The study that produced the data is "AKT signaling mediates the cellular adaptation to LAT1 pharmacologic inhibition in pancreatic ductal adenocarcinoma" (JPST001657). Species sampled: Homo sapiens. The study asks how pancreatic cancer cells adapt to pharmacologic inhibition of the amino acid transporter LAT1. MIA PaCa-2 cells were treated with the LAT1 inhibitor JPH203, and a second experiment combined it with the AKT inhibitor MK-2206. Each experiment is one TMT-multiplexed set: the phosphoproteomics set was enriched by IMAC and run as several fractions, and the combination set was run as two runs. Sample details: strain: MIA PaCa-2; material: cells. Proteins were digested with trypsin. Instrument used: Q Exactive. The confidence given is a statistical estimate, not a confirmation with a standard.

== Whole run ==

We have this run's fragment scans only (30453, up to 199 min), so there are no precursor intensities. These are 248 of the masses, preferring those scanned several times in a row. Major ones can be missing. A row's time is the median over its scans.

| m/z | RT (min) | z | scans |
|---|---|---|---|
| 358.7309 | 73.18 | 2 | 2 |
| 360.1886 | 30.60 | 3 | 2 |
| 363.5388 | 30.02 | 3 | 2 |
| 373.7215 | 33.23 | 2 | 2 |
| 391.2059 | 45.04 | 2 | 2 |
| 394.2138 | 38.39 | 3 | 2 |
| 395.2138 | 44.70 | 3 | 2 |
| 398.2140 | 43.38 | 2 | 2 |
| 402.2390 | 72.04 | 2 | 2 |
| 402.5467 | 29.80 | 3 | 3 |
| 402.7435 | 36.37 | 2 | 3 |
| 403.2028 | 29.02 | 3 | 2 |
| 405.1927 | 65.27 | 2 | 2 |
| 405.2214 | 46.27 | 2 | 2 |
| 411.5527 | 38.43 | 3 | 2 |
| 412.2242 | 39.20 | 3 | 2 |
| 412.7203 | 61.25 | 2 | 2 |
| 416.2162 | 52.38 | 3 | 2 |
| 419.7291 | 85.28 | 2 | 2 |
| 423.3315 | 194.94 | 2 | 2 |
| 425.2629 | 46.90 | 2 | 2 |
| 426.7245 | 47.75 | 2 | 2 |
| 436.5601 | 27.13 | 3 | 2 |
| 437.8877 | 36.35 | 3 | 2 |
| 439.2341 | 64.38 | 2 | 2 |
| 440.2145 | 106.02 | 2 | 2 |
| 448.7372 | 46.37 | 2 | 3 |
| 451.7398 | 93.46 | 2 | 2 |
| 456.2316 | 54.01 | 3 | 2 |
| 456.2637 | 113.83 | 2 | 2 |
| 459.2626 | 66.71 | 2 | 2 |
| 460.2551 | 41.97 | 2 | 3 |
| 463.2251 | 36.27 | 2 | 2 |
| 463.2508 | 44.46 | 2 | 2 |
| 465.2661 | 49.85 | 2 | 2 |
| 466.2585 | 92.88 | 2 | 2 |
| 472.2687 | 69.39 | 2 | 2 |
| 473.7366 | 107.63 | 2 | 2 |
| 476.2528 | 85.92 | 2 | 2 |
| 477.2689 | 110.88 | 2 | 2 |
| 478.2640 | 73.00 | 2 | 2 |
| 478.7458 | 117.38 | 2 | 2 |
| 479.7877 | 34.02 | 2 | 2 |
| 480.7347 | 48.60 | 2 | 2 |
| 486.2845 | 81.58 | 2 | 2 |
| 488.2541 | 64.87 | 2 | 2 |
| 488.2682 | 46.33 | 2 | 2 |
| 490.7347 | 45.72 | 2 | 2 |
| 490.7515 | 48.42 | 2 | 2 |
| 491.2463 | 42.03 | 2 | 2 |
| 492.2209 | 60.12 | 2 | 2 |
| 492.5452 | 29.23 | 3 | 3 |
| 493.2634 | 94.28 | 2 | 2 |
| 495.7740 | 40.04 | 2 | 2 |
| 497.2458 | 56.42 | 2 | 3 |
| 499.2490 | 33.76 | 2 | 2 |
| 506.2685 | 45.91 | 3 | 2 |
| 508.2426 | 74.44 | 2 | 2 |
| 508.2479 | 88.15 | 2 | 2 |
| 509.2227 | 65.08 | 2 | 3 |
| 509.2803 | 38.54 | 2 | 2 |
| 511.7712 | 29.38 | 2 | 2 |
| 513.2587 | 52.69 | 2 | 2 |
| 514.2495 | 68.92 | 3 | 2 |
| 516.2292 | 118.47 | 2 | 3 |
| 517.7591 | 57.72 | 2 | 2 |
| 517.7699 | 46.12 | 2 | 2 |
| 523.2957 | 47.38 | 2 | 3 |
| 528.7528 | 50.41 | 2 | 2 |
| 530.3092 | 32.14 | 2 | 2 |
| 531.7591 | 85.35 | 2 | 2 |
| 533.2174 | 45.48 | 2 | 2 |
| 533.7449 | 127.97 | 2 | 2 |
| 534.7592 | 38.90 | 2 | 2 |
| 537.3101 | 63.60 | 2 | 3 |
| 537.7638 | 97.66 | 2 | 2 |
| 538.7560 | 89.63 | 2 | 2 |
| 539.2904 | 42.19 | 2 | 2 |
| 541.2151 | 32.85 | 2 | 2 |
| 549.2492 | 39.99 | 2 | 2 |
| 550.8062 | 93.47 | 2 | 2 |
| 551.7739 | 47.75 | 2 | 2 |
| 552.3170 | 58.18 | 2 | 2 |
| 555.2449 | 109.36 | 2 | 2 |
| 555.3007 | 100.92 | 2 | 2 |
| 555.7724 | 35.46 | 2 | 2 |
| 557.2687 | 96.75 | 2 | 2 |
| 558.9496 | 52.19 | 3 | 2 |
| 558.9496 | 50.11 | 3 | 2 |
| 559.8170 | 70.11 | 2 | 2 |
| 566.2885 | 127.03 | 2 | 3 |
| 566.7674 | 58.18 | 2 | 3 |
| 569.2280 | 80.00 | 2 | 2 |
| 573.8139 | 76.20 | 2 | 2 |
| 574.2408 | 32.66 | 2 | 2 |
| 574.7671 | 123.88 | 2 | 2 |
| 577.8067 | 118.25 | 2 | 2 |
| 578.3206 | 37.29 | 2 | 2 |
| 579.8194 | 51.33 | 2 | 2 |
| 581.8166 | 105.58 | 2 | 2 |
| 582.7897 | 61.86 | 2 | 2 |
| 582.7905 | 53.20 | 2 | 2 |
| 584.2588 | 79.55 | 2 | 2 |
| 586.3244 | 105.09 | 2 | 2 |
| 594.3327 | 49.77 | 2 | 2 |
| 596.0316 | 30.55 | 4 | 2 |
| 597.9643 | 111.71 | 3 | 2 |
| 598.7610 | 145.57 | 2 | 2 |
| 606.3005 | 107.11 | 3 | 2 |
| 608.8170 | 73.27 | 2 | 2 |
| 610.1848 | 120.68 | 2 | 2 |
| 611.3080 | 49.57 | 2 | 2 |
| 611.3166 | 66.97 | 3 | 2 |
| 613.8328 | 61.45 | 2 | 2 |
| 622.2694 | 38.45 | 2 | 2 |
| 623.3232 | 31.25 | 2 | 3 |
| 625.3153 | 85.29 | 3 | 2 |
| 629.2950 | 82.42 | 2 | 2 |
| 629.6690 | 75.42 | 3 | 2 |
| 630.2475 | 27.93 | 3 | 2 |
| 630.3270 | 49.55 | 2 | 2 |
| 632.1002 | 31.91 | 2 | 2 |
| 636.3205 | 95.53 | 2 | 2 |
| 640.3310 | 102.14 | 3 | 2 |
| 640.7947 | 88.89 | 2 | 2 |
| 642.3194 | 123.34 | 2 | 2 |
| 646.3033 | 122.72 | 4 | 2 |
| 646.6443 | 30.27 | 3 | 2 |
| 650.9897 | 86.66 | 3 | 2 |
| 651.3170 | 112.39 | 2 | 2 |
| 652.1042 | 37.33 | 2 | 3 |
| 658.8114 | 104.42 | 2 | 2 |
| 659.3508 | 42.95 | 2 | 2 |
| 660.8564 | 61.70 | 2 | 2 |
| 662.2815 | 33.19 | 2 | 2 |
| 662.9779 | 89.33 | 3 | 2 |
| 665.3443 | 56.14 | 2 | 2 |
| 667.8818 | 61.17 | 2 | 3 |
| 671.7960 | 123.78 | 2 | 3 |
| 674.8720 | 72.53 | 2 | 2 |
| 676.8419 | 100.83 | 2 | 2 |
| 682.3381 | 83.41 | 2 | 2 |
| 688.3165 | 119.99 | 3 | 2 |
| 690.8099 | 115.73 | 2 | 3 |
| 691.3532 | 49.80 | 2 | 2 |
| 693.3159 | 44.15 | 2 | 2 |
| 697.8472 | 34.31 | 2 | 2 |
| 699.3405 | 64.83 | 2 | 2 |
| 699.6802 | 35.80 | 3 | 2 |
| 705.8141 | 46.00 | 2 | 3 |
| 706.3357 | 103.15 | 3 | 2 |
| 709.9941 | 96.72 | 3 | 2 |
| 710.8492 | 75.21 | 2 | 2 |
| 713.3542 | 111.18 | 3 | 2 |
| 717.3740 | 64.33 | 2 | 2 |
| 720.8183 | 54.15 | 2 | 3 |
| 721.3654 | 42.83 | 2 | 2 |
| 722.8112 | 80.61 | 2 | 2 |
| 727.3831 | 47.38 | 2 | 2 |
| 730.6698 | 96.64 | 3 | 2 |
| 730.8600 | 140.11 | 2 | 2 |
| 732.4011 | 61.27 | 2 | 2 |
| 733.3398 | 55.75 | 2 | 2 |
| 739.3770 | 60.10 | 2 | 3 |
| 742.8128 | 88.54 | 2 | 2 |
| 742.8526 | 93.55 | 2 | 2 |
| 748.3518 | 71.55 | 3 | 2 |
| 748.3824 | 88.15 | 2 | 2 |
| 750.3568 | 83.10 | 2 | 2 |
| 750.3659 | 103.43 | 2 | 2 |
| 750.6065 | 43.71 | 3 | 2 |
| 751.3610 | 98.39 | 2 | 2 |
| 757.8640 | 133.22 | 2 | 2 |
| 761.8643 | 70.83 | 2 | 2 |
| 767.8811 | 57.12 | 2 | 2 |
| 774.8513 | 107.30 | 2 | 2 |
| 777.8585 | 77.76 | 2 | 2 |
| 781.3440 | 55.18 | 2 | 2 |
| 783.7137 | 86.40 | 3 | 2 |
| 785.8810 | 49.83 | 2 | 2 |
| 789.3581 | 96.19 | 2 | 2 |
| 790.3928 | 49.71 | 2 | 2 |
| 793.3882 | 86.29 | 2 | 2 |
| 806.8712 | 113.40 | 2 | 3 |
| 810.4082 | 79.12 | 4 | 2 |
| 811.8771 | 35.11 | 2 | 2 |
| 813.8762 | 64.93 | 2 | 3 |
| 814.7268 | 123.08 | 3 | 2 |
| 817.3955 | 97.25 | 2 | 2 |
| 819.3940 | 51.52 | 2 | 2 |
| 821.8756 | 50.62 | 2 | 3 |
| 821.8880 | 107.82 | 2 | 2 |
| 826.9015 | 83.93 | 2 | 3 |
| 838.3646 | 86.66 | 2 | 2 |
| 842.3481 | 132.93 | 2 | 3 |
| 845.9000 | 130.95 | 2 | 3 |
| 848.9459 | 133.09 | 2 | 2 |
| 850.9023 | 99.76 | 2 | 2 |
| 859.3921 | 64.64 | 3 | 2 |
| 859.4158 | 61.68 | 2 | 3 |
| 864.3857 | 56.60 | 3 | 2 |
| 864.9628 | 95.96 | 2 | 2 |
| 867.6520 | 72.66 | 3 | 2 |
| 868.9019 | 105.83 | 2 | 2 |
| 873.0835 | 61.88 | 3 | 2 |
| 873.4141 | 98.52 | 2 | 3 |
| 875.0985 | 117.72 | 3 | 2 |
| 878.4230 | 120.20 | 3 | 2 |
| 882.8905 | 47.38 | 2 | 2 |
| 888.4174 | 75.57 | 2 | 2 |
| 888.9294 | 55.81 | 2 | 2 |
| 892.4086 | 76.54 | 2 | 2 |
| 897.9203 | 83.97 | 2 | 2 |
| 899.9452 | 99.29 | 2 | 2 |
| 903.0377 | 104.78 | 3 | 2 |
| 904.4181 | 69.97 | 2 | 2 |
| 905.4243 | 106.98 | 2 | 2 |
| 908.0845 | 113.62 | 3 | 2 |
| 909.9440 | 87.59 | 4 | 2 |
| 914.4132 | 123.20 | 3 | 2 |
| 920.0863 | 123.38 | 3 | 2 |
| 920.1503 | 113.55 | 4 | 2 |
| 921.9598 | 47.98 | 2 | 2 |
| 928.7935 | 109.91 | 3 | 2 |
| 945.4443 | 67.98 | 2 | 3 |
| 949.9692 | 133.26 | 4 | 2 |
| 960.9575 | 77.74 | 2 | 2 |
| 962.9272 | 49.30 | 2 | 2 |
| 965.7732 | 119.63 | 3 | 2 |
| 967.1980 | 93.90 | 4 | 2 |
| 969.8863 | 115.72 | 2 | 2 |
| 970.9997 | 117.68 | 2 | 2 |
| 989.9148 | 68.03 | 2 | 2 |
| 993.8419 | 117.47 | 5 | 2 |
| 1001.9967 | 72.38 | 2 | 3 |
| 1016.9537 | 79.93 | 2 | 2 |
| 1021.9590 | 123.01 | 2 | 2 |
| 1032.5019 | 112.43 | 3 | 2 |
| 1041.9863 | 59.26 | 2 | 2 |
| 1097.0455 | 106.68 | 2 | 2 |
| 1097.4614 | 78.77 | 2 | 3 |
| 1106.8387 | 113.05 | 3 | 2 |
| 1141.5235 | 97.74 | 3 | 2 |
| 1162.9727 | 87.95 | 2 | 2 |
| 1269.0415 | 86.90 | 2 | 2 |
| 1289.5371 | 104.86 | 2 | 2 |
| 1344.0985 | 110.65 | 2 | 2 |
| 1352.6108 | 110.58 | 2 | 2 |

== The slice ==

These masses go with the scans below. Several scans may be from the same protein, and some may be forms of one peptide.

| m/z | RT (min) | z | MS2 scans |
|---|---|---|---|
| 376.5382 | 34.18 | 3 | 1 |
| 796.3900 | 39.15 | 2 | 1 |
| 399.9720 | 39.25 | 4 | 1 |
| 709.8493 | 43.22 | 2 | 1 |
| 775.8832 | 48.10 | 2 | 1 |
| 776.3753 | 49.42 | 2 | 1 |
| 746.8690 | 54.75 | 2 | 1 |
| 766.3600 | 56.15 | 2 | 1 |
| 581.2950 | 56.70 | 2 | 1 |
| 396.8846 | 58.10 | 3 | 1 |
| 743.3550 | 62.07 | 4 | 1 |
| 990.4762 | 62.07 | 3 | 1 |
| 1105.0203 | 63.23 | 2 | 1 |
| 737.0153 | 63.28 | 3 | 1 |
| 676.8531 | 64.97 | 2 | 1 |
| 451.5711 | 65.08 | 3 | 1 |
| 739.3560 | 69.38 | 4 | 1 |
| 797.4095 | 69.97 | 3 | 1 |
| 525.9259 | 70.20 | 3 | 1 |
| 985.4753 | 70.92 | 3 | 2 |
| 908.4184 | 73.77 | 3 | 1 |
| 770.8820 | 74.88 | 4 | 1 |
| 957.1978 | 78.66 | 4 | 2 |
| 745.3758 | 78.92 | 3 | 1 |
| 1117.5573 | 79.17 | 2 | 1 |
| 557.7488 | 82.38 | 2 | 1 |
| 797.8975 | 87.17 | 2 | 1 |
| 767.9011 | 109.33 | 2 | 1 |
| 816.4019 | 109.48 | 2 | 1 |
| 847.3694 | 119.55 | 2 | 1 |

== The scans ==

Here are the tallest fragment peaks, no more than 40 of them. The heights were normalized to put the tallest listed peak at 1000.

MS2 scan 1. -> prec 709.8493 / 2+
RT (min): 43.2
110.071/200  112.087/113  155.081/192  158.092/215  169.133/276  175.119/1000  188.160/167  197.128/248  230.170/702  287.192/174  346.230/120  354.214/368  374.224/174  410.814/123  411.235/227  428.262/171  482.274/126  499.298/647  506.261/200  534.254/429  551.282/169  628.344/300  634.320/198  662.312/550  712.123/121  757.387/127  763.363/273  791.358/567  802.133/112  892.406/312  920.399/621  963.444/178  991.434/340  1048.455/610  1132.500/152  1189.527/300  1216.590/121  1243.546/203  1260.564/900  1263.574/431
Assignments:
Imm-R-NH3: 112.087
int. GP: 155.081
y1-NH3: 158.092
int. PV-CO: 169.133
y1: 175.119
int. PV: 197.128
cleaved tag: 230.170
b1: 287.192
a2: 346.230
y3-NH3: 354.214
b2: 374.224
y4-NH3: 411.235
y4: 428.262
y5-NH3: 482.274
y5: 499.298
a3: 506.261
b3: 534.254
y6: 628.344
a4: 634.320
b4: 662.312
y7: 757.387
a5: 763.363
b5: 791.358
a6: 892.406
b6: 920.399
a7: 963.444
b7: 991.434
b8: 1048.455
y10: 1132.500
Top hit: (+229.16)-GSC(+57.02)QEEAGPVR, probability 0.99

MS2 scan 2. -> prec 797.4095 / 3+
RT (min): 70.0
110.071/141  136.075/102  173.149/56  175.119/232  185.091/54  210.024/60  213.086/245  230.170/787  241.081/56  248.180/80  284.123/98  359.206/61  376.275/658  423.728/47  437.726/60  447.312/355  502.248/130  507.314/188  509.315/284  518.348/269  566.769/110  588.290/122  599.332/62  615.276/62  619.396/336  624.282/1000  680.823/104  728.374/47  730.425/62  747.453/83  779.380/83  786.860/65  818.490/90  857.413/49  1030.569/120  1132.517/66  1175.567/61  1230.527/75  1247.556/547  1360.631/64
Assignments:
int. PD-CO: 185.091
int. PD: 213.086
cleaved tag: 230.170
int. PDA: 284.123
y1: 376.275
b5++: 437.726
y2: 447.312
b6++: 502.248
y3: 518.348
b7++: 566.769
b3-NH3: 599.332
b8-H2O++: 615.276
y4: 619.396
b8++: 624.282
b9++: 680.823
b4-NH3: 728.374
y5-NH3: 730.425
y5: 747.453
b11++: 786.860
y6: 818.490
b5-NH3: 857.413
y8: 1030.569
b8-NH3: 1230.527
b8: 1247.556
b9: 1360.631
Top hit: (+229.16)-RTEEEEEDLPDAQTAAK(+229.16), probability 0.99

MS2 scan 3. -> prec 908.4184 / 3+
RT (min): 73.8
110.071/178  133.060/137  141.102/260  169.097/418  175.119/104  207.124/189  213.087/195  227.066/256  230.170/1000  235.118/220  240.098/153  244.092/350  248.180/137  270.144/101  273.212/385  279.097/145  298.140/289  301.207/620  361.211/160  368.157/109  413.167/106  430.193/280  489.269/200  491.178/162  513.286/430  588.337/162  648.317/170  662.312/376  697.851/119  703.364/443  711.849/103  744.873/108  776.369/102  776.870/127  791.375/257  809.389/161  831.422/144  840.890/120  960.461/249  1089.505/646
Assignments:
Imm-H: 110.071
y1: 133.060
cleaved tag: 230.170
y2-H2O: 244.092
int. TPA: 270.144
int. PAE: 298.140
b1: 361.211
y4-NH3: 413.167
y4: 430.193
b2: 489.269
b3: 588.337
b9++: 662.312
b4: 703.364
b10++: 711.849
b11++: 776.369
b11++ M+1: 776.870
b5: 831.422
b12++: 840.890
b6: 960.461
b7: 1089.505
Top hit: (+229.16)-MQVDQEEPHVEEQQQQTPAEN, probability 0.99

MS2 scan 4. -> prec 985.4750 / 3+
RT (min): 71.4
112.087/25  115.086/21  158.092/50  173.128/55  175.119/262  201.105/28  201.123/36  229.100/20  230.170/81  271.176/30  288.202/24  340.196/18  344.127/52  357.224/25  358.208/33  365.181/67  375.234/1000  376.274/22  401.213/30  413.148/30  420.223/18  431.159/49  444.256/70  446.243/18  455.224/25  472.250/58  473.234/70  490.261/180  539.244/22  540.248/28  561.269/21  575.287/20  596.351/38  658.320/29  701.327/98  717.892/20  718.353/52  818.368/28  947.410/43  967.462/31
Assignments:
cleaved tag: 230.170
y1: 376.274
b2: 446.243
b3: 575.287
y6++: 596.351
y8++: 717.892
b5: 818.368
b6: 947.410
Top hit: (+229.16)-SEENEEPMETDQN(+0.98)AK(+229.16)EEEK(+229.16), probability 0.70; else (+229.16)-SEENEEPMETDQNAK(+229.16)EEEK(+229.16) via the M+1 peak, probability 0.10; else other, probability 0.20
The 1 Da shift has two readings: isotope or deamidation.

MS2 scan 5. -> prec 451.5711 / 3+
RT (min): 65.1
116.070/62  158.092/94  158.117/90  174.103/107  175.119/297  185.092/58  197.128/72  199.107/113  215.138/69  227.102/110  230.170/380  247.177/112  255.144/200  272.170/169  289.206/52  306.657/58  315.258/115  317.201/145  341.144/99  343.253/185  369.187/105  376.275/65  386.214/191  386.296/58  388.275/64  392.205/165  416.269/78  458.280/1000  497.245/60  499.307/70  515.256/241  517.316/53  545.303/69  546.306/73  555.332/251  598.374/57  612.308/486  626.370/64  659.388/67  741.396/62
Assignments:
y1-NH3: 158.092
y1: 175.119
int. PE-CO: 199.107
int. PE: 227.102
cleaved tag: 230.170
y2-NH3: 255.144
y2: 272.170
y5++: 306.657
a1: 315.258
int. PEN: 341.144
b1: 343.253
y3-NH3: 369.187
y3: 386.214
b2: 458.280
y4-H2O: 497.245
y4: 515.256
b3: 555.332
a4: 598.374
y5: 612.308
b4: 626.370
b5: 741.396
Top hit: (+229.16)-LDPADPENPR, probability 0.99

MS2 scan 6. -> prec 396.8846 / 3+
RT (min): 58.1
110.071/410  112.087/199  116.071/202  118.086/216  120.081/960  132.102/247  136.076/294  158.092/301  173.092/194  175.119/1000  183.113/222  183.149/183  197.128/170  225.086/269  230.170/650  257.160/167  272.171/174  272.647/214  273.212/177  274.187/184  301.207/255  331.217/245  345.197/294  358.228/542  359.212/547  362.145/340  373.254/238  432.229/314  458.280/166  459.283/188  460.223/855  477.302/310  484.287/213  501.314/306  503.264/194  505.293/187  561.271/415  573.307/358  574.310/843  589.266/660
Assignments:
Imm-R-NH3: 112.087
y1-NH3: 158.092
y1: 175.119
cleaved tag: 230.170
y2-NH3: 257.160
y2: 274.187
b1: 345.197
y3: 373.254
a2: 432.229
b2: 460.223
y4-NH3: 484.287
y4: 501.314
a3: 561.271
b3: 589.266
Top hit: (+229.16)-DDEVQVVR, probability 0.99

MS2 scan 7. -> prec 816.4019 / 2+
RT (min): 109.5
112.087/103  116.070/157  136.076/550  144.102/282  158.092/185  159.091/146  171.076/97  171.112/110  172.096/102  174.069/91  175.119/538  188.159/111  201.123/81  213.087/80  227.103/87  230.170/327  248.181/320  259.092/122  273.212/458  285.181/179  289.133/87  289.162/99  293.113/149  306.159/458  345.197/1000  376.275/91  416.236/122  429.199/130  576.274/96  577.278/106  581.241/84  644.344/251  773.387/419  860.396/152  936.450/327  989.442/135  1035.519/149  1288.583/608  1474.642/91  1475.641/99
Assignments:
Imm-R-NH3: 112.087
Imm-Y: 136.076
y1-NH3: 158.092
y1: 175.119
cleaved tag: 230.170
y2-NH3: 289.133
y2: 306.159
int. AVEE: 429.199
y4-NH3: 581.241
y6: 860.396
y7: 989.442
y10: 1288.583
Top hit: (+229.16)-NAVEEYVYEMR, probability 0.80; else other, probability 0.20

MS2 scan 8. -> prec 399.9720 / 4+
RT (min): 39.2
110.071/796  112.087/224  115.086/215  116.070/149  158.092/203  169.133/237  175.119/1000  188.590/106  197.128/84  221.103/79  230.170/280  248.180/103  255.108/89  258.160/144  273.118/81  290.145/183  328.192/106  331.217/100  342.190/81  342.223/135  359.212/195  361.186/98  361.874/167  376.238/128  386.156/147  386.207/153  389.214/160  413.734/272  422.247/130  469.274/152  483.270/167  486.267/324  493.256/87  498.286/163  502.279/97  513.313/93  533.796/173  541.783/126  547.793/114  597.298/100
Assignments:
Imm-R-NH3: 112.087
y1-NH3: 158.092
int. PV-CO: 169.133
y1: 175.119
int. PV: 197.128
cleaved tag: 230.170
b2++: 258.160
y2-NH3: 273.118
y2: 290.145
b6+++: 328.192
a1: 331.217
b1: 359.212
y6++: 386.207
y3: 389.214
b5++: 413.734
b6-NH3++: 483.270
y4: 486.267
y8++: 493.256
b2-NH3: 498.286
y9++: 541.783
b7-NH3++: 547.793
y5-H2O: 597.298
Top hit: (+229.16)-ERPVDREPVDR, probability 0.99

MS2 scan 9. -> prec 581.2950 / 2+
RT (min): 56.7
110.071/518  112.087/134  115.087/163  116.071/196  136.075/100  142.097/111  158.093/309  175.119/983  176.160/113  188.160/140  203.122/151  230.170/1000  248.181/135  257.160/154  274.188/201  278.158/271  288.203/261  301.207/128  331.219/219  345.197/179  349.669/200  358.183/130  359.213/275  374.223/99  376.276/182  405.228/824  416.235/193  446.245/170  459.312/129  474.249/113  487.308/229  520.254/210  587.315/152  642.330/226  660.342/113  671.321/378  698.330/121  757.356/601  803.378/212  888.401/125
Assignments:
Imm-R-NH3: 112.087
y1-NH3: 158.093
y1: 175.119
cleaved tag: 230.170
y2-NH3: 257.160
y2: 274.188
a1: 331.219
b1: 359.213
y3: 405.228
b2: 416.235
y4: 520.254
b4: 642.330
b5: 757.356
y7: 803.378
b6: 888.401
Top hit: (+229.16)-EGPEN(+0.98)MVR, probability 0.99

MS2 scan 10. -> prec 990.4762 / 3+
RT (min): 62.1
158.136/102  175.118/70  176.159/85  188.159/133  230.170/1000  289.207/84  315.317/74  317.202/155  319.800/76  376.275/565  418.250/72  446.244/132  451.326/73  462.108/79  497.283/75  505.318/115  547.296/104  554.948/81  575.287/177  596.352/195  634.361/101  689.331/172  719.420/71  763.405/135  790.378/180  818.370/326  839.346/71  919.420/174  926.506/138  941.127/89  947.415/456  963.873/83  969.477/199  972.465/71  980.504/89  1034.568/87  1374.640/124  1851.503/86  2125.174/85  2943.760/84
Assignments:
cleaved tag: 230.170
a1: 289.207
b1: 317.202
y1: 376.275
a2: 418.250
b2: 446.244
y2: 505.318
a3: 547.296
b3: 575.287
y6++: 596.352
y3: 634.361
b4: 689.331
y4: 763.405
a5: 790.378
b5: 818.370
a6: 919.420
b6: 947.415
Top hit: (+229.16)-SEENEEPM(+15.99)ETDQNAK(+229.16)EEEK(+229.16), probability 0.99

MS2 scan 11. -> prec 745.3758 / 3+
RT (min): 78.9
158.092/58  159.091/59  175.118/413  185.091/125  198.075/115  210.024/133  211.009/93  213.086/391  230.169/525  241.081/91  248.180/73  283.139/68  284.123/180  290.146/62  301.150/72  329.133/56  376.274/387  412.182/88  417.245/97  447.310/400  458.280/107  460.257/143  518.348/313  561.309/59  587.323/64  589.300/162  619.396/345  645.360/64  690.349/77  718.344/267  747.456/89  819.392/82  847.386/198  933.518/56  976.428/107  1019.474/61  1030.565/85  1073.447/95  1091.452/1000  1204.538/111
Against scan 2, the neutral mass is about 156.10 Da lighter. The peaks in common include that scan's y1, y2, y3, y4, y5 and y8. Moved by the same mass: scan 2's b8 to 1091.452 (b7 here), b9 to 1204.538 (b8 here).
Assignments:
int. PD-CO: 185.091
int. PD: 213.086
cleaved tag: 230.169
int. AQT-H2O: 283.139
int. PDA: 284.123
int. AQT: 301.150
y1: 376.274
int. PDAQ: 412.182
y2: 447.310
b2: 460.257
y3: 518.348
a3: 561.309
b3: 589.300
y4: 619.396
a4: 690.349
b4: 718.344
y5: 747.456
a5: 819.392
b5: 847.386
y7: 933.518
b6: 976.428
y8: 1030.565
b7-H2O: 1073.447
b7: 1091.452
b8: 1204.538
Top hit: (+229.16)-TEEEEEDLPDAQTAAK(+229.16), probability 0.99

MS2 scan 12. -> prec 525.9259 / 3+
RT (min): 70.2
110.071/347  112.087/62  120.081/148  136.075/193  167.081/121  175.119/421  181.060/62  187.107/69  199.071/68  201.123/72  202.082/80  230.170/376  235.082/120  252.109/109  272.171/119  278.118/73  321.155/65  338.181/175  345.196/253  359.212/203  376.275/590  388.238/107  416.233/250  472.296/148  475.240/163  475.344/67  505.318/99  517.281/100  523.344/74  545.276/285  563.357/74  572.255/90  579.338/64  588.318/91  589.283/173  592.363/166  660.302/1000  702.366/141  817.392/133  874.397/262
Assignments:
Imm-H: 110.071
Imm-R-NH3: 112.087
Imm-Y: 136.075
y1: 175.119
cleaved tag: 230.170
int. NH: 252.109
y2-NH3: 321.155
y2: 338.181
b1: 345.196
a2: 388.238
b2: 416.233
y3: 475.240
a3: 517.281
b3: 545.276
y4-NH3: 572.255
y4: 589.283
b4: 660.302
y5: 702.366
y6: 817.392
b6: 874.397
Top hit: (+229.16)-DAEDVDLNHYR, probability 0.99

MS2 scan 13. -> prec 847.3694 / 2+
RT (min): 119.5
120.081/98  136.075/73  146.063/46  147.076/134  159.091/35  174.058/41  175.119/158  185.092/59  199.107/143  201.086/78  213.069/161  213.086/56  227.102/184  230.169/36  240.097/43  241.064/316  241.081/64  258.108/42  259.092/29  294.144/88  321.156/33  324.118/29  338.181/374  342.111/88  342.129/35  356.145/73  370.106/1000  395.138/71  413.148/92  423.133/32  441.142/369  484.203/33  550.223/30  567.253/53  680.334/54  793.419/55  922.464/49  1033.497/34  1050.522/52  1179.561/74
Assignments:
Imm-Y: 136.075
a1: 146.063
b1: 174.058
y1: 175.119
y2-NH3: 321.156
int. DPE-H2O: 324.118
y2: 338.181
int. DPE: 342.129
int. PEE: 356.145
int. PEEQ: 484.203
y4-NH3: 550.223
y4: 567.253
y5: 680.334
y6: 793.419
y7: 922.464
y8-NH3: 1033.497
y8: 1050.522
y9: 1179.561
Top hit: (+42.01)-MDPEEQELLNDYR, probability 0.99

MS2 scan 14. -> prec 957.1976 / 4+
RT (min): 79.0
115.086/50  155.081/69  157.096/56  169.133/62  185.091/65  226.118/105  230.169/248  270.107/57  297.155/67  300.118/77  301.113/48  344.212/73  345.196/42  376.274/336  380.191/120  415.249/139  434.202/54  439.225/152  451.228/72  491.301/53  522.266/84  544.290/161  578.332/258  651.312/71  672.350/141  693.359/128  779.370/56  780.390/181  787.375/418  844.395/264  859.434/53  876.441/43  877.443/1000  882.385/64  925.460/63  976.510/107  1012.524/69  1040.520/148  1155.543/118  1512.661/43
Assignments:
int. GP: 155.081
int. PS-CO: 157.096
int. PS: 185.091
int. PQ: 226.118
cleaved tag: 230.169
int. N(+0.98)GP: 270.107
int. PQA: 297.155
int. PSD: 300.118
int. QN(+0.98)G: 301.113
b1: 344.212
y1: 376.274
int. PGPQ: 380.191
b2: 415.249
y6++: 439.225
int. PGPQA: 451.228
y2: 491.301
int. PGPQAA: 522.266
b3: 544.290
y3: 578.332
b4: 672.350
y4: 693.359
y5: 780.390
b5: 787.375
b6: 844.395
y6-H2O: 859.434
y6: 877.443
y7: 976.510
a8: 1012.524
b8: 1040.520
b9: 1155.543
b13: 1512.661
Top hit: (+229.16)-NAEQN(+0.98)GPVDGQGDNPGPQAAEQGTDTAVPSDSDK(+229.16), probability 0.90

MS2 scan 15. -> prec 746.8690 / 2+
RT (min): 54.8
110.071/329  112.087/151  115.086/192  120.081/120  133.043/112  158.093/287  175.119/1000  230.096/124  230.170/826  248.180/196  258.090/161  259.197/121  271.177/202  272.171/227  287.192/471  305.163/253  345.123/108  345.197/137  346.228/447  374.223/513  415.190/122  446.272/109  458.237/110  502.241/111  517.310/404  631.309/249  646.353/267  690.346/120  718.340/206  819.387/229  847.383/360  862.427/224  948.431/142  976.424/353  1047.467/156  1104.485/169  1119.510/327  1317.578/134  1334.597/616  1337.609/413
Assignments:
Imm-R-NH3: 112.087
Imm-C(cam): 133.043
y1-NH3: 158.093
y1: 175.119
int. PC(+57.02)-CO: 230.096
cleaved tag: 230.170
int. PC(+57.02): 258.090
a1: 259.197
y2-NH3: 271.177
b1: 287.192
int. SPC(+57.02): 345.123
a2: 346.228
b2: 374.223
y4: 446.272
y5: 517.310
b4: 631.309
y6: 646.353
a5: 690.346
b5: 718.340
a6: 819.387
b6: 847.383
y8: 862.427
a7: 948.431
b7: 976.424
b8: 1047.467
b9: 1104.485
y10: 1119.510
Top hit: (+229.16)-GSPC(+57.02)SEEAGTLR, probability 0.99

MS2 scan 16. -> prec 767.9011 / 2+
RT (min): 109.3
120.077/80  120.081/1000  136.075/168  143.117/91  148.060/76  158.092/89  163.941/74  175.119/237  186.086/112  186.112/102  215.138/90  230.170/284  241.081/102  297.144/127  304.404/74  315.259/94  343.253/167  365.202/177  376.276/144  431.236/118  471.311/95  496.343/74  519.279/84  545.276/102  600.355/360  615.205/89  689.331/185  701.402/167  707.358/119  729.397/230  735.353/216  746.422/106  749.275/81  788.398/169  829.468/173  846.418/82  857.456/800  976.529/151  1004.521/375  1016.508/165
Assignments:
Imm-F: 120.081
y1: 148.060
int. NA-CO: 158.092
int. NA: 186.086
cleaved tag: 230.170
a1: 315.259
b1: 343.253
b2: 471.311
b3: 600.355
a4: 701.402
b4: 729.397
y7-H2O: 788.398
b5: 857.456
a6: 976.529
b6: 1004.521
Top hit: (+229.16)-LQEEQFVNAVE, probability 0.90

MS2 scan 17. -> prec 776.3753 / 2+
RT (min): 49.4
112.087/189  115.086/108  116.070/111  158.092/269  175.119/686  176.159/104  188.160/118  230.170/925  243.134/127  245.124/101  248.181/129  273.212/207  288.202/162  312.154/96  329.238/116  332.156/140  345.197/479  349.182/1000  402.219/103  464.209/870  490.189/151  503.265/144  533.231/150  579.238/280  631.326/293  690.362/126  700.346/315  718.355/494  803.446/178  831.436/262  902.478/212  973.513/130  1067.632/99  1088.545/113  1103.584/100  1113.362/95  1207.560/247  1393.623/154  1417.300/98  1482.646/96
Assignments:
Imm-R-NH3: 112.087
y1-NH3: 158.092
y1: 175.119
cleaved tag: 230.170
y2-NH3: 245.124
y3-NH3: 332.156
b1: 345.197
y3: 349.182
b2: 402.219
y4: 464.209
b3: 503.265
y5: 579.238
b4: 631.326
a5: 690.362
b5-H2O: 700.346
b5: 718.355
a6: 803.446
b6: 831.436
b7: 902.478
b8: 973.513
b9: 1088.545
y12: 1207.560
Top hit: (+229.16)-DGTQSLAAN(+0.98)DSSR, probability 0.99

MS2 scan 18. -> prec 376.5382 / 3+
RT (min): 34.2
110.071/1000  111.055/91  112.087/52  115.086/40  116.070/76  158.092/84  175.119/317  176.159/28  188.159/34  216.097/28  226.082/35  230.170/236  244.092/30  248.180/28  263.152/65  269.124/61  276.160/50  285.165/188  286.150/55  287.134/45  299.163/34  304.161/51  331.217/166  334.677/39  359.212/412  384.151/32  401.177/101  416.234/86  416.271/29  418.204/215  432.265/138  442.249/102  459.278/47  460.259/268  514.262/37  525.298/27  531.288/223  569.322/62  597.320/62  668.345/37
Assignments:
Imm-H: 110.071
Imm-R-NH3: 112.087
y1-NH3: 158.092
y1: 175.119
int. NE-CO: 216.097
int. NE-H2O: 226.082
cleaved tag: 230.170
int. NE: 244.092
y2-H2O: 286.150
y2-NH3: 287.134
b3++: 299.163
y2: 304.161
a1: 331.217
y5++: 334.677
b1: 359.212
y3-NH3: 401.177
y3: 418.204
a2: 432.265
b2-H2O: 442.249
b2: 460.259
y4-NH3: 514.262
y4: 531.288
a3: 569.322
b3: 597.320
y5: 668.345
Top hit: (+229.16)-ETHLNER, probability 0.99

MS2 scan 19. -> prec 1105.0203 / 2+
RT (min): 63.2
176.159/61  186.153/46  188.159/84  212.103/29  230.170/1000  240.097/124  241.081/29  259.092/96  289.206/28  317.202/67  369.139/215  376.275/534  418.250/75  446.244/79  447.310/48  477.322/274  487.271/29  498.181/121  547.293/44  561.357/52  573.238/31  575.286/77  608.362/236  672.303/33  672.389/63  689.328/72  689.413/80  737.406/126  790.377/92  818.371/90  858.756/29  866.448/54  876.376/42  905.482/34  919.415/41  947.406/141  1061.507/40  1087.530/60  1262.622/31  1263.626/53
Compared with scan 10, the neutral mass is about 760.38 Da lighter. Recurring here: scan 10's b1, b2, b3, b4, b5, b6 and y1.
Assignments:
cleaved tag: 230.170
a1: 289.206
b1: 317.202
y1: 376.275
a2: 418.250
b2: 446.244
y2: 447.310
a3: 547.293
y3: 561.357
b3: 575.286
b4-NH3: 672.303
y4-NH3: 672.389
b4: 689.328
y4: 689.413
a5: 790.377
b5: 818.371
y6: 905.482
a6: 919.415
b6: 947.406
y9: 1262.622
Top hit: (+229.16)-SEENEEPMETDQNAK(+229.16), probability 0.99

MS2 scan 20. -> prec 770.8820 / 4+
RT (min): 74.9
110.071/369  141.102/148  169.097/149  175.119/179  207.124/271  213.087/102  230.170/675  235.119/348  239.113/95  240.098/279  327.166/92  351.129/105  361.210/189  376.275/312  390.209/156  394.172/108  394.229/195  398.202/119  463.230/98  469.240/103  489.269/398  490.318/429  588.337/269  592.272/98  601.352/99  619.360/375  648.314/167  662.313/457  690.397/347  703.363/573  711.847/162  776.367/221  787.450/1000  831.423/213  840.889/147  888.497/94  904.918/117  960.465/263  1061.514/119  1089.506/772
Relative to scan 3, the neutral mass is about 357.27 Da heavier. The peaks in common include that scan's b4, b5, b6, b7, b9++, b10++, b11++ and b12++. Shifted by that mass: scan 3's y1 to 490.318 (y2 here), y4 to 787.450 (y5 here).
Assignments:
Imm-H: 110.071
int. PA-CO: 141.102
int. PA: 169.097
int. PH-CO: 207.124
cleaved tag: 230.170
int. PH: 235.119
int. QTP: 327.166
b1: 361.210
y1: 376.275
y5++: 394.229
int. QTPA: 398.202
int. EPHV: 463.230
b2: 489.269
y2: 490.318
b3: 588.337
int. PHVEE: 592.272
y3-H2O: 601.352
y3: 619.360
b9++: 662.313
y4: 690.397
b4: 703.363
b10++: 711.847
b11++: 776.367
y5: 787.450
b5: 831.423
b12++: 840.889
y6: 888.497
b13++: 904.918
b6: 960.465
a7: 1061.514
b7: 1089.506
Top hit: (+229.16)-MQVDQEEPHVEEQQQQTPAENK(+229.16), probability 0.99

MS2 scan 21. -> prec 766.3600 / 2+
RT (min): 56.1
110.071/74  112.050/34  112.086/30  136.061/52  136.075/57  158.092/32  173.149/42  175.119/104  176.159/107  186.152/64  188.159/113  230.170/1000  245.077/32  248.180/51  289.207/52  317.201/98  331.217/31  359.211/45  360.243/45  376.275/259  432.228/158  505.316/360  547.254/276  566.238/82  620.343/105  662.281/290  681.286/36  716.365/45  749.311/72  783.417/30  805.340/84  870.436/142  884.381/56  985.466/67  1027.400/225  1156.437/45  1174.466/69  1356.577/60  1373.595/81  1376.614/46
Assignments:
Imm-Y: 136.075
cleaved tag: 230.170
a1: 331.217
b1: 359.211
y1: 376.275
y2: 505.316
y3: 620.343
b3: 749.311
b5: 1027.400
b6: 1156.437
Top hit: (+229.16)-EFY(+79.97)YDEK(+229.16), probability 0.99

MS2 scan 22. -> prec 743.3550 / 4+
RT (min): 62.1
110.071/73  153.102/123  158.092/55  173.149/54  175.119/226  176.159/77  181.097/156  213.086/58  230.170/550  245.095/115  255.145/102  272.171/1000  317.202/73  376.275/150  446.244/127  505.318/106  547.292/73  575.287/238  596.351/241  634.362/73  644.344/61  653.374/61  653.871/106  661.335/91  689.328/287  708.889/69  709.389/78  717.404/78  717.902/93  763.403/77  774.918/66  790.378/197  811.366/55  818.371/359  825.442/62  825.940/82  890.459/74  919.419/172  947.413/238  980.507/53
Assignments:
cleaved tag: 230.170
b1: 317.202
y1: 376.275
b2: 446.244
y2: 505.318
a3: 547.292
b3: 575.287
y6++: 596.351
y3: 634.362
y7++: 653.374
y7++ M+1: 653.871
a4: 661.335
b4: 689.328
y8-NH3++: 708.889
y8-NH3++ M+1: 709.389
y8++: 717.404
y8++ M+1: 717.902
y4: 763.403
y9++: 774.918
a5: 790.378
b5: 818.371
y10++: 825.442
y10++ M+1: 825.940
a6: 919.419
b6: 947.413
Top hit: (+229.16)-SEENEEPM(+15.99)ETDQNAK(+229.16)EEEK(+229.16) via the M+1 peak, probability 0.35; else (+229.16)-SEENEEPM(+15.99)ETDQN(+0.98)AK(+229.16)EEEK(+229.16), probability 0.15; else other, probability 0.50
The 1 Da shift has two readings: isotope or deamidation.

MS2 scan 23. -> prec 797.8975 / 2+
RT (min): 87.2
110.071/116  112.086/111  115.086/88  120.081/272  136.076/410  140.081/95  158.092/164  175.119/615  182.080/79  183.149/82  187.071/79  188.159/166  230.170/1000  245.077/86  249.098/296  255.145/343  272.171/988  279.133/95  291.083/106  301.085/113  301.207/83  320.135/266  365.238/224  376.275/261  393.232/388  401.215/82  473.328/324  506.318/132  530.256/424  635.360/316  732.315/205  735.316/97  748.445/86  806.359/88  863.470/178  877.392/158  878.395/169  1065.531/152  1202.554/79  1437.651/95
Assignments:
Imm-R-NH3: 112.086
Imm-Y: 136.076
y1-NH3: 158.092
y1: 175.119
cleaved tag: 230.170
int. DE: 245.077
y2-NH3: 255.145
y2: 272.171
a1: 365.238
b1: 393.232
y3: 401.215
b2: 506.318
y4: 530.256
b3: 635.360
y6: 732.315
b4: 748.445
b5: 863.470
b7: 1065.531
y10: 1202.554
Top hit: (+229.16)-YIEIDSDEEPR, probability 0.99

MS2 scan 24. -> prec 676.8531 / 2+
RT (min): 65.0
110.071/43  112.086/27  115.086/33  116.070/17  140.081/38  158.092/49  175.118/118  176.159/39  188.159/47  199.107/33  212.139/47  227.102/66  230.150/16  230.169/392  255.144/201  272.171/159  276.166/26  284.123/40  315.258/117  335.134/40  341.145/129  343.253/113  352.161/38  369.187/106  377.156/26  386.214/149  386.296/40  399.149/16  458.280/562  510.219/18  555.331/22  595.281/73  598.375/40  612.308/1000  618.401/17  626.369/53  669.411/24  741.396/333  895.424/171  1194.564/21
The same neutral mass as scan 5, at another charge and at about the same time. The peaks in common include that scan's b2, b3, b4, b5, y1, y2, y3 and y5.
Assignments:
Imm-R-NH3: 112.086
y1-NH3: 158.092
y1: 175.118
int. PE-CO: 199.107
int. PE: 227.102
cleaved tag: 230.169
y2-NH3: 255.144
y2: 272.171
int. DPA: 284.123
a1: 315.258
int. PEN: 341.145
b1: 343.253
y3-NH3: 369.187
y3: 386.214
int. DPAD: 399.149
b2: 458.280
int. PADPE: 510.219
b3: 555.331
y5-NH3: 595.281
a4: 598.375
y5: 612.308
b4: 626.369
b5: 741.396
y8: 895.424
Top hit: (+229.16)-LDPADPENPR, probability 0.99

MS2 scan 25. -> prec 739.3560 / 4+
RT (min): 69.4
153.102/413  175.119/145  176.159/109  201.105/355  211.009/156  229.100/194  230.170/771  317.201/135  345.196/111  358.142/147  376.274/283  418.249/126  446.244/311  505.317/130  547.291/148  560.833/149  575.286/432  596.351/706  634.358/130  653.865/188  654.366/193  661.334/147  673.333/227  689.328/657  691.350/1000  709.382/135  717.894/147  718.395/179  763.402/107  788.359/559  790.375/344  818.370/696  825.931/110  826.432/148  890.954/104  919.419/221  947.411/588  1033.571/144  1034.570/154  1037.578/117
Compared with scan 10, this peptide measures about 15.01 Da lighter. Recurring here: scan 10's b4, b5, b6, y1, y2, y3, y4 and y6++.
Assignments:
int. PM-CO: 201.105
int. PM: 229.100
cleaved tag: 230.170
b1: 317.201
int. EPM: 358.142
y1: 376.274
a2: 418.249
b2: 446.244
y2: 505.317
a3: 547.291
y5++: 560.833
b3: 575.286
y6++: 596.351
y3: 634.358
y7++: 653.865
y7++ M+1: 654.366
a4: 661.334
b4: 689.328
y8-NH3++: 709.382
y8++: 717.894
y8++ M+1: 718.395
y4: 763.402
a5: 790.375
b5: 818.370
y10++: 825.931
y10++ M+1: 826.432
a6: 919.419
b6: 947.411
Top hit: (+229.16)-SEENEEPMETDQN(+0.98)AK(+229.16)EEEK(+229.16), probability 0.98

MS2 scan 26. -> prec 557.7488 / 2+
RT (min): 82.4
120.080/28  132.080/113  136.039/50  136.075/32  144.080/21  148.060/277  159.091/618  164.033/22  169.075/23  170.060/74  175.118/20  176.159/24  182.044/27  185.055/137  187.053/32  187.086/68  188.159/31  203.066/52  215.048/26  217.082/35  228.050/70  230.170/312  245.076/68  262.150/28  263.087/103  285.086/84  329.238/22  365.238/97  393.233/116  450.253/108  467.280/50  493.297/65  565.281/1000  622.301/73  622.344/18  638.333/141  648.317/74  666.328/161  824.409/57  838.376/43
Assignments:
Imm-Y: 136.075
y1: 148.060
Imm-W: 159.091
int. DT: 217.082
cleaved tag: 230.170
y2-H2O: 245.076
y2: 263.087
a1: 365.238
b1: 393.233
b2: 450.253
b3: 565.281
a4: 638.333
b4-H2O: 648.317
b4: 666.328
Top hit: (+229.16)-YGDTWDE, probability 0.99

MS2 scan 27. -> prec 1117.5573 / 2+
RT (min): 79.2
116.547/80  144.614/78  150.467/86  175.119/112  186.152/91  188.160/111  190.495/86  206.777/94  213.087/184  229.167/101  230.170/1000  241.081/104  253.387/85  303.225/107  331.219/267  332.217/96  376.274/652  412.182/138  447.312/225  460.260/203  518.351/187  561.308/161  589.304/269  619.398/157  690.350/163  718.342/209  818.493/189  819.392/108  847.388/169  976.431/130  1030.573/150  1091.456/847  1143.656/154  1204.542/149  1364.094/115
The same neutral mass as scan 11, in a different charge state and at about the same time. Recurring here: that scan's b6, b7, b8, y1, y2, y3, y4 and y8.
Assignments:
int. PD: 213.087
cleaved tag: 230.170
a1: 303.225
b1: 331.219
y1: 376.274
int. PDAQ: 412.182
y2: 447.312
b2: 460.260
y3: 518.351
a3: 561.308
b3: 589.304
y4: 619.398
a4: 690.350
b4: 718.342
y6: 818.493
a5: 819.392
b5: 847.388
b6: 976.431
y8: 1030.573
b7: 1091.456
y9: 1143.656
b8: 1204.542
Top hit: (+229.16)-TEEEEEDLPDAQTAAK(+229.16), probability 0.99

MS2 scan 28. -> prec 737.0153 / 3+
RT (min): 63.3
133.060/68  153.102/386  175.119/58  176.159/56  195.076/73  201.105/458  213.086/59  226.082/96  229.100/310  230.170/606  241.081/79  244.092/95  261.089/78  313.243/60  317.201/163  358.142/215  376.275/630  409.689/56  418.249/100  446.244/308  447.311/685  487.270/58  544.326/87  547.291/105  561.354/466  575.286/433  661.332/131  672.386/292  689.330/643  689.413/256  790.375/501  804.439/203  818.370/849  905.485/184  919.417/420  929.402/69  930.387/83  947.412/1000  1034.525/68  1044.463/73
The same neutral mass as scan 19, in a different charge state and at about the same time. Recurring here: scan 19's b4, b5, b6, y1, y2, y3, y4 and y6.
Assignments:
int. PM-CO: 201.105
int. EN-H2O: 226.082
int. PM: 229.100
cleaved tag: 230.170
int. EN: 244.092
int. ME: 261.089
b1: 317.201
int. EPM: 358.142
y1: 376.275
a2: 418.249
b2: 446.244
y2: 447.311
y3-NH3: 544.326
a3: 547.291
y3: 561.354
b3: 575.286
a4: 661.332
y4-NH3: 672.386
b4: 689.330
y4: 689.413
a5: 790.375
y5: 804.439
b5: 818.370
y6: 905.485
a6: 919.417
b6-H2O: 929.402
b6-NH3: 930.387
b6: 947.412
y7: 1034.525
b7: 1044.463
Top hit: (+229.16)-SEENEEPMETDQNAK(+229.16), probability 0.99

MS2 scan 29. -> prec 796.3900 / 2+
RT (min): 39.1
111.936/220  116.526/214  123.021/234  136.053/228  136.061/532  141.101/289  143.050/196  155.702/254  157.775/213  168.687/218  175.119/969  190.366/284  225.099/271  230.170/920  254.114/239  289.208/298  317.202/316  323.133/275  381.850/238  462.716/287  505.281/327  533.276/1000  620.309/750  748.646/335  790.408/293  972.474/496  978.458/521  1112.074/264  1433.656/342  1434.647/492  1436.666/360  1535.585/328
Assignments:
y1: 175.119
cleaved tag: 230.170
a1: 289.208
b1: 317.202
a3: 505.281
b3: 533.276
b4: 620.309
y10: 972.474
b8: 978.458
Top hit: (+229.16)-SSESPSSSPSSPAR, probability 0.70; else other, probability 0.30

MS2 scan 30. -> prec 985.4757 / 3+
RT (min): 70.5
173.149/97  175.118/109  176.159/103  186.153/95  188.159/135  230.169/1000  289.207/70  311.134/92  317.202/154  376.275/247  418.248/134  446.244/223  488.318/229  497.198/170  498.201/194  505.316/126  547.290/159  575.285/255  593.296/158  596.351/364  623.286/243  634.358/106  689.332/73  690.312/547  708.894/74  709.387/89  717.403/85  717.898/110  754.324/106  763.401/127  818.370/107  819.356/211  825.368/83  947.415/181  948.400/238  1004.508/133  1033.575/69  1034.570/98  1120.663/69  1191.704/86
The same neutral mass as scan 25, at another charge. The peaks in common include scan 25's b5, b6, y1, y2, y3, y4, y6++ and y8++.
Assignments:
cleaved tag: 230.169
a1: 289.207
b1: 317.202
y1: 376.275
a2: 418.248
b2: 446.244
y2: 505.316
a3: 547.290
b3: 575.285
y6++: 596.351
y3: 634.358
b4: 689.332
y8-H2O++: 708.894
y8-NH3++: 709.387
y8++: 717.898
y4: 763.401
b5: 818.370
b6: 947.415
y13++: 1004.508
y5: 1120.663
y6: 1191.704
Top hit: (+229.16)-SEENEEPMETDQN(+0.98)AK(+229.16)EEEK(+229.16), probability 0.50; else (+229.16)-SEEN(+0.98)EEPMETDQNAK(+229.16)EEEK(+229.16), probability 0.25; else (+229.16)-SEENEEPMETDQNAK(+229.16)EEEK(+229.16) via the M+1 peak, probability 0.15

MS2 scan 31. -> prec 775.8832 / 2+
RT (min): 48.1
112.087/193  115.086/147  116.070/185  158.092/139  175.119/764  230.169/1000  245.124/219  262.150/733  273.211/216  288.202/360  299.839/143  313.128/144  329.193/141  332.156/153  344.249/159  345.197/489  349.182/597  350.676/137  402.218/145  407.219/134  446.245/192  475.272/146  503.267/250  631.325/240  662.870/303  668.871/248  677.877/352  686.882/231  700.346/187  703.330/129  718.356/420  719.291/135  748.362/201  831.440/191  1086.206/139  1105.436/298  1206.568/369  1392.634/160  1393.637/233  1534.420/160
Compared with scan 17, the neutral mass is about 0.98 Da lighter. Shared peaks include scan 17's b1, b2, b3, b4, b5, b6, y1 and y3. Moved by the same mass: that scan's y12 to 1206.568.
Assignments:
Imm-R-NH3: 112.087
y1-NH3: 158.092
y1: 175.119
cleaved tag: 230.169
y2-NH3: 245.124
y2: 262.150
y3-NH3: 332.156
b1: 345.197
y3: 349.182
b2: 402.218
a3: 475.272
b3: 503.267
b4: 631.325
b5-H2O: 700.346
b5: 718.356
b6: 831.440
y12: 1206.568
Top hit: (+229.16)-DGTQSLAANDSSR, probability 0.99

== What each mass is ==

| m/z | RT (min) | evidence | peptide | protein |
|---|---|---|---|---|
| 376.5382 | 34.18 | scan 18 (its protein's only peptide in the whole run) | (+229.16)-ETHLNER | KBTBD2 (rests on one peptide) |
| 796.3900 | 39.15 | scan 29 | (+229.16)-SSESPSSSPSSPAR (uncertain) | DOP1B, if the peptide is right |
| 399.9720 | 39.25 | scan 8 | (+229.16)-ERPVDREPVDR | ASPSCR1 |
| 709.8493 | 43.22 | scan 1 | (+229.16)-GSC(+57.02)QEEAGPVR | CAPN15 |
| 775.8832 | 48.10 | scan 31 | (+229.16)-DGTQSLAANDSSR | DOP1B |
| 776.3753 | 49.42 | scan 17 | (+229.16)-DGTQSLAAN(+0.98)DSSR | DOP1B |
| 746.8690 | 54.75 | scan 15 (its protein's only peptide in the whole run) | (+229.16)-GSPC(+57.02)SEEAGTLR | FANCI (rests on one peptide) |
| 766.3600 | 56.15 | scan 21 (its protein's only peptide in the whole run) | (+229.16)-EFY(+79.97)YDEK(+229.16) | ATP6V1C2 (rests on one peptide) |
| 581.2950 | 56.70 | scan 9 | (+229.16)-EGPEN(+0.98)MVR | ASPSCR1 |
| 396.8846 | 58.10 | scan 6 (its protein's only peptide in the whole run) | (+229.16)-DDEVQVVR | RPL26L1 (or a close relative) (rests on one peptide) |
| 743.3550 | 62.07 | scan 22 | (+229.16)-SEENEEPM(+15.99)ETDQNAK(+229.16)EEEK(+229.16) via the M+1 peak (only a guess) | HSPA4, if the peptide is right |
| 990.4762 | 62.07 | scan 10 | (+229.16)-SEENEEPM(+15.99)ETDQNAK(+229.16)EEEK(+229.16) | HSPA4 |
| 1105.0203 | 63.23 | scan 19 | (+229.16)-SEENEEPMETDQNAK(+229.16) | HSPA4 |
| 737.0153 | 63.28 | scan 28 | (+229.16)-SEENEEPMETDQNAK(+229.16) | HSPA4 |
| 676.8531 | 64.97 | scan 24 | (+229.16)-LDPADPENPR | SLC30A1 |
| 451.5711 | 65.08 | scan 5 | (+229.16)-LDPADPENPR | SLC30A1 |
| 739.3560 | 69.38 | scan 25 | (+229.16)-SEENEEPMETDQN(+0.98)AK(+229.16)EEEK(+229.16) | HSPA4 |
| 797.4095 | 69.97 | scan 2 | (+229.16)-RTEEEEEDLPDAQTAAK(+229.16) | RGS10 |
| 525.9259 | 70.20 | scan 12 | (+229.16)-DAEDVDLNHYR | PPP1R7 |
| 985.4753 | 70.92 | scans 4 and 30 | (+229.16)-SEENEEPMETDQN(+0.98)AK(+229.16)EEEK(+229.16) (uncertain) | HSPA4, if the peptide is right |
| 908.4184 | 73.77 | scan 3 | (+229.16)-MQVDQEEPHVEEQQQQTPAEN | HSPA4 |
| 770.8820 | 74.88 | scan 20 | (+229.16)-MQVDQEEPHVEEQQQQTPAENK(+229.16) | HSPA4 |
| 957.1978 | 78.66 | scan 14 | (+229.16)-NAEQN(+0.98)GPVDGQGDNPGPQAAEQGTDTAVPSDSDK(+229.16) | HSPA4 |
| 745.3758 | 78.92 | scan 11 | (+229.16)-TEEEEEDLPDAQTAAK(+229.16) | RGS10 |
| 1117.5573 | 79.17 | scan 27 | (+229.16)-TEEEEEDLPDAQTAAK(+229.16) | RGS10 |
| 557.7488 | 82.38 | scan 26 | (+229.16)-YGDTWDE | OCIAD1 |
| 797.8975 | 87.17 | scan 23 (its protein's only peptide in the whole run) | (+229.16)-YIEIDSDEEPR | SDAD1 (rests on one peptide) |
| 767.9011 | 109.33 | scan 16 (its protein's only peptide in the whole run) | (+229.16)-LQEEQFVNAVE | PM20D2 (rests on one peptide) |
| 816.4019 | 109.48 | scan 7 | (+229.16)-NAVEEYVYEMR (uncertain) | HSPA4, if the peptide is right |
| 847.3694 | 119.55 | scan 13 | (+42.01)-MDPEEQELLNDYR | DOP1B |

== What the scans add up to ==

- Scans 2, 11 and 27: 2 peptides of Regulator of G-protein signaling 10 (RGS10, O43665). These scans cover residues 157-173 of its 181 residues.
- Scans 3, 10, 14, 19, 20, 25, 28 and 30: 5 peptides of Heat shock 70 kDa protein 4 (HSPA4, P34932). These scans cover residues 503-543 and 799-832 of its 840 residues. Scans 4, 7 and 22 may belong here too.
- Scans 8 and 9: 2 peptides of Tether containing UBX domain for GLUT4 (ASPSCR1, Q9BZE9). These scans cover residues 86-93 and 310-320 of its 553 residues.
- Scans 13, 17 and 31: 2 peptides of Protein DOP1B (DOP1B, Q9Y3R5). These scans cover residues 1-13 and 666-678 of its 2298 residues. Scan 29 may belong here too.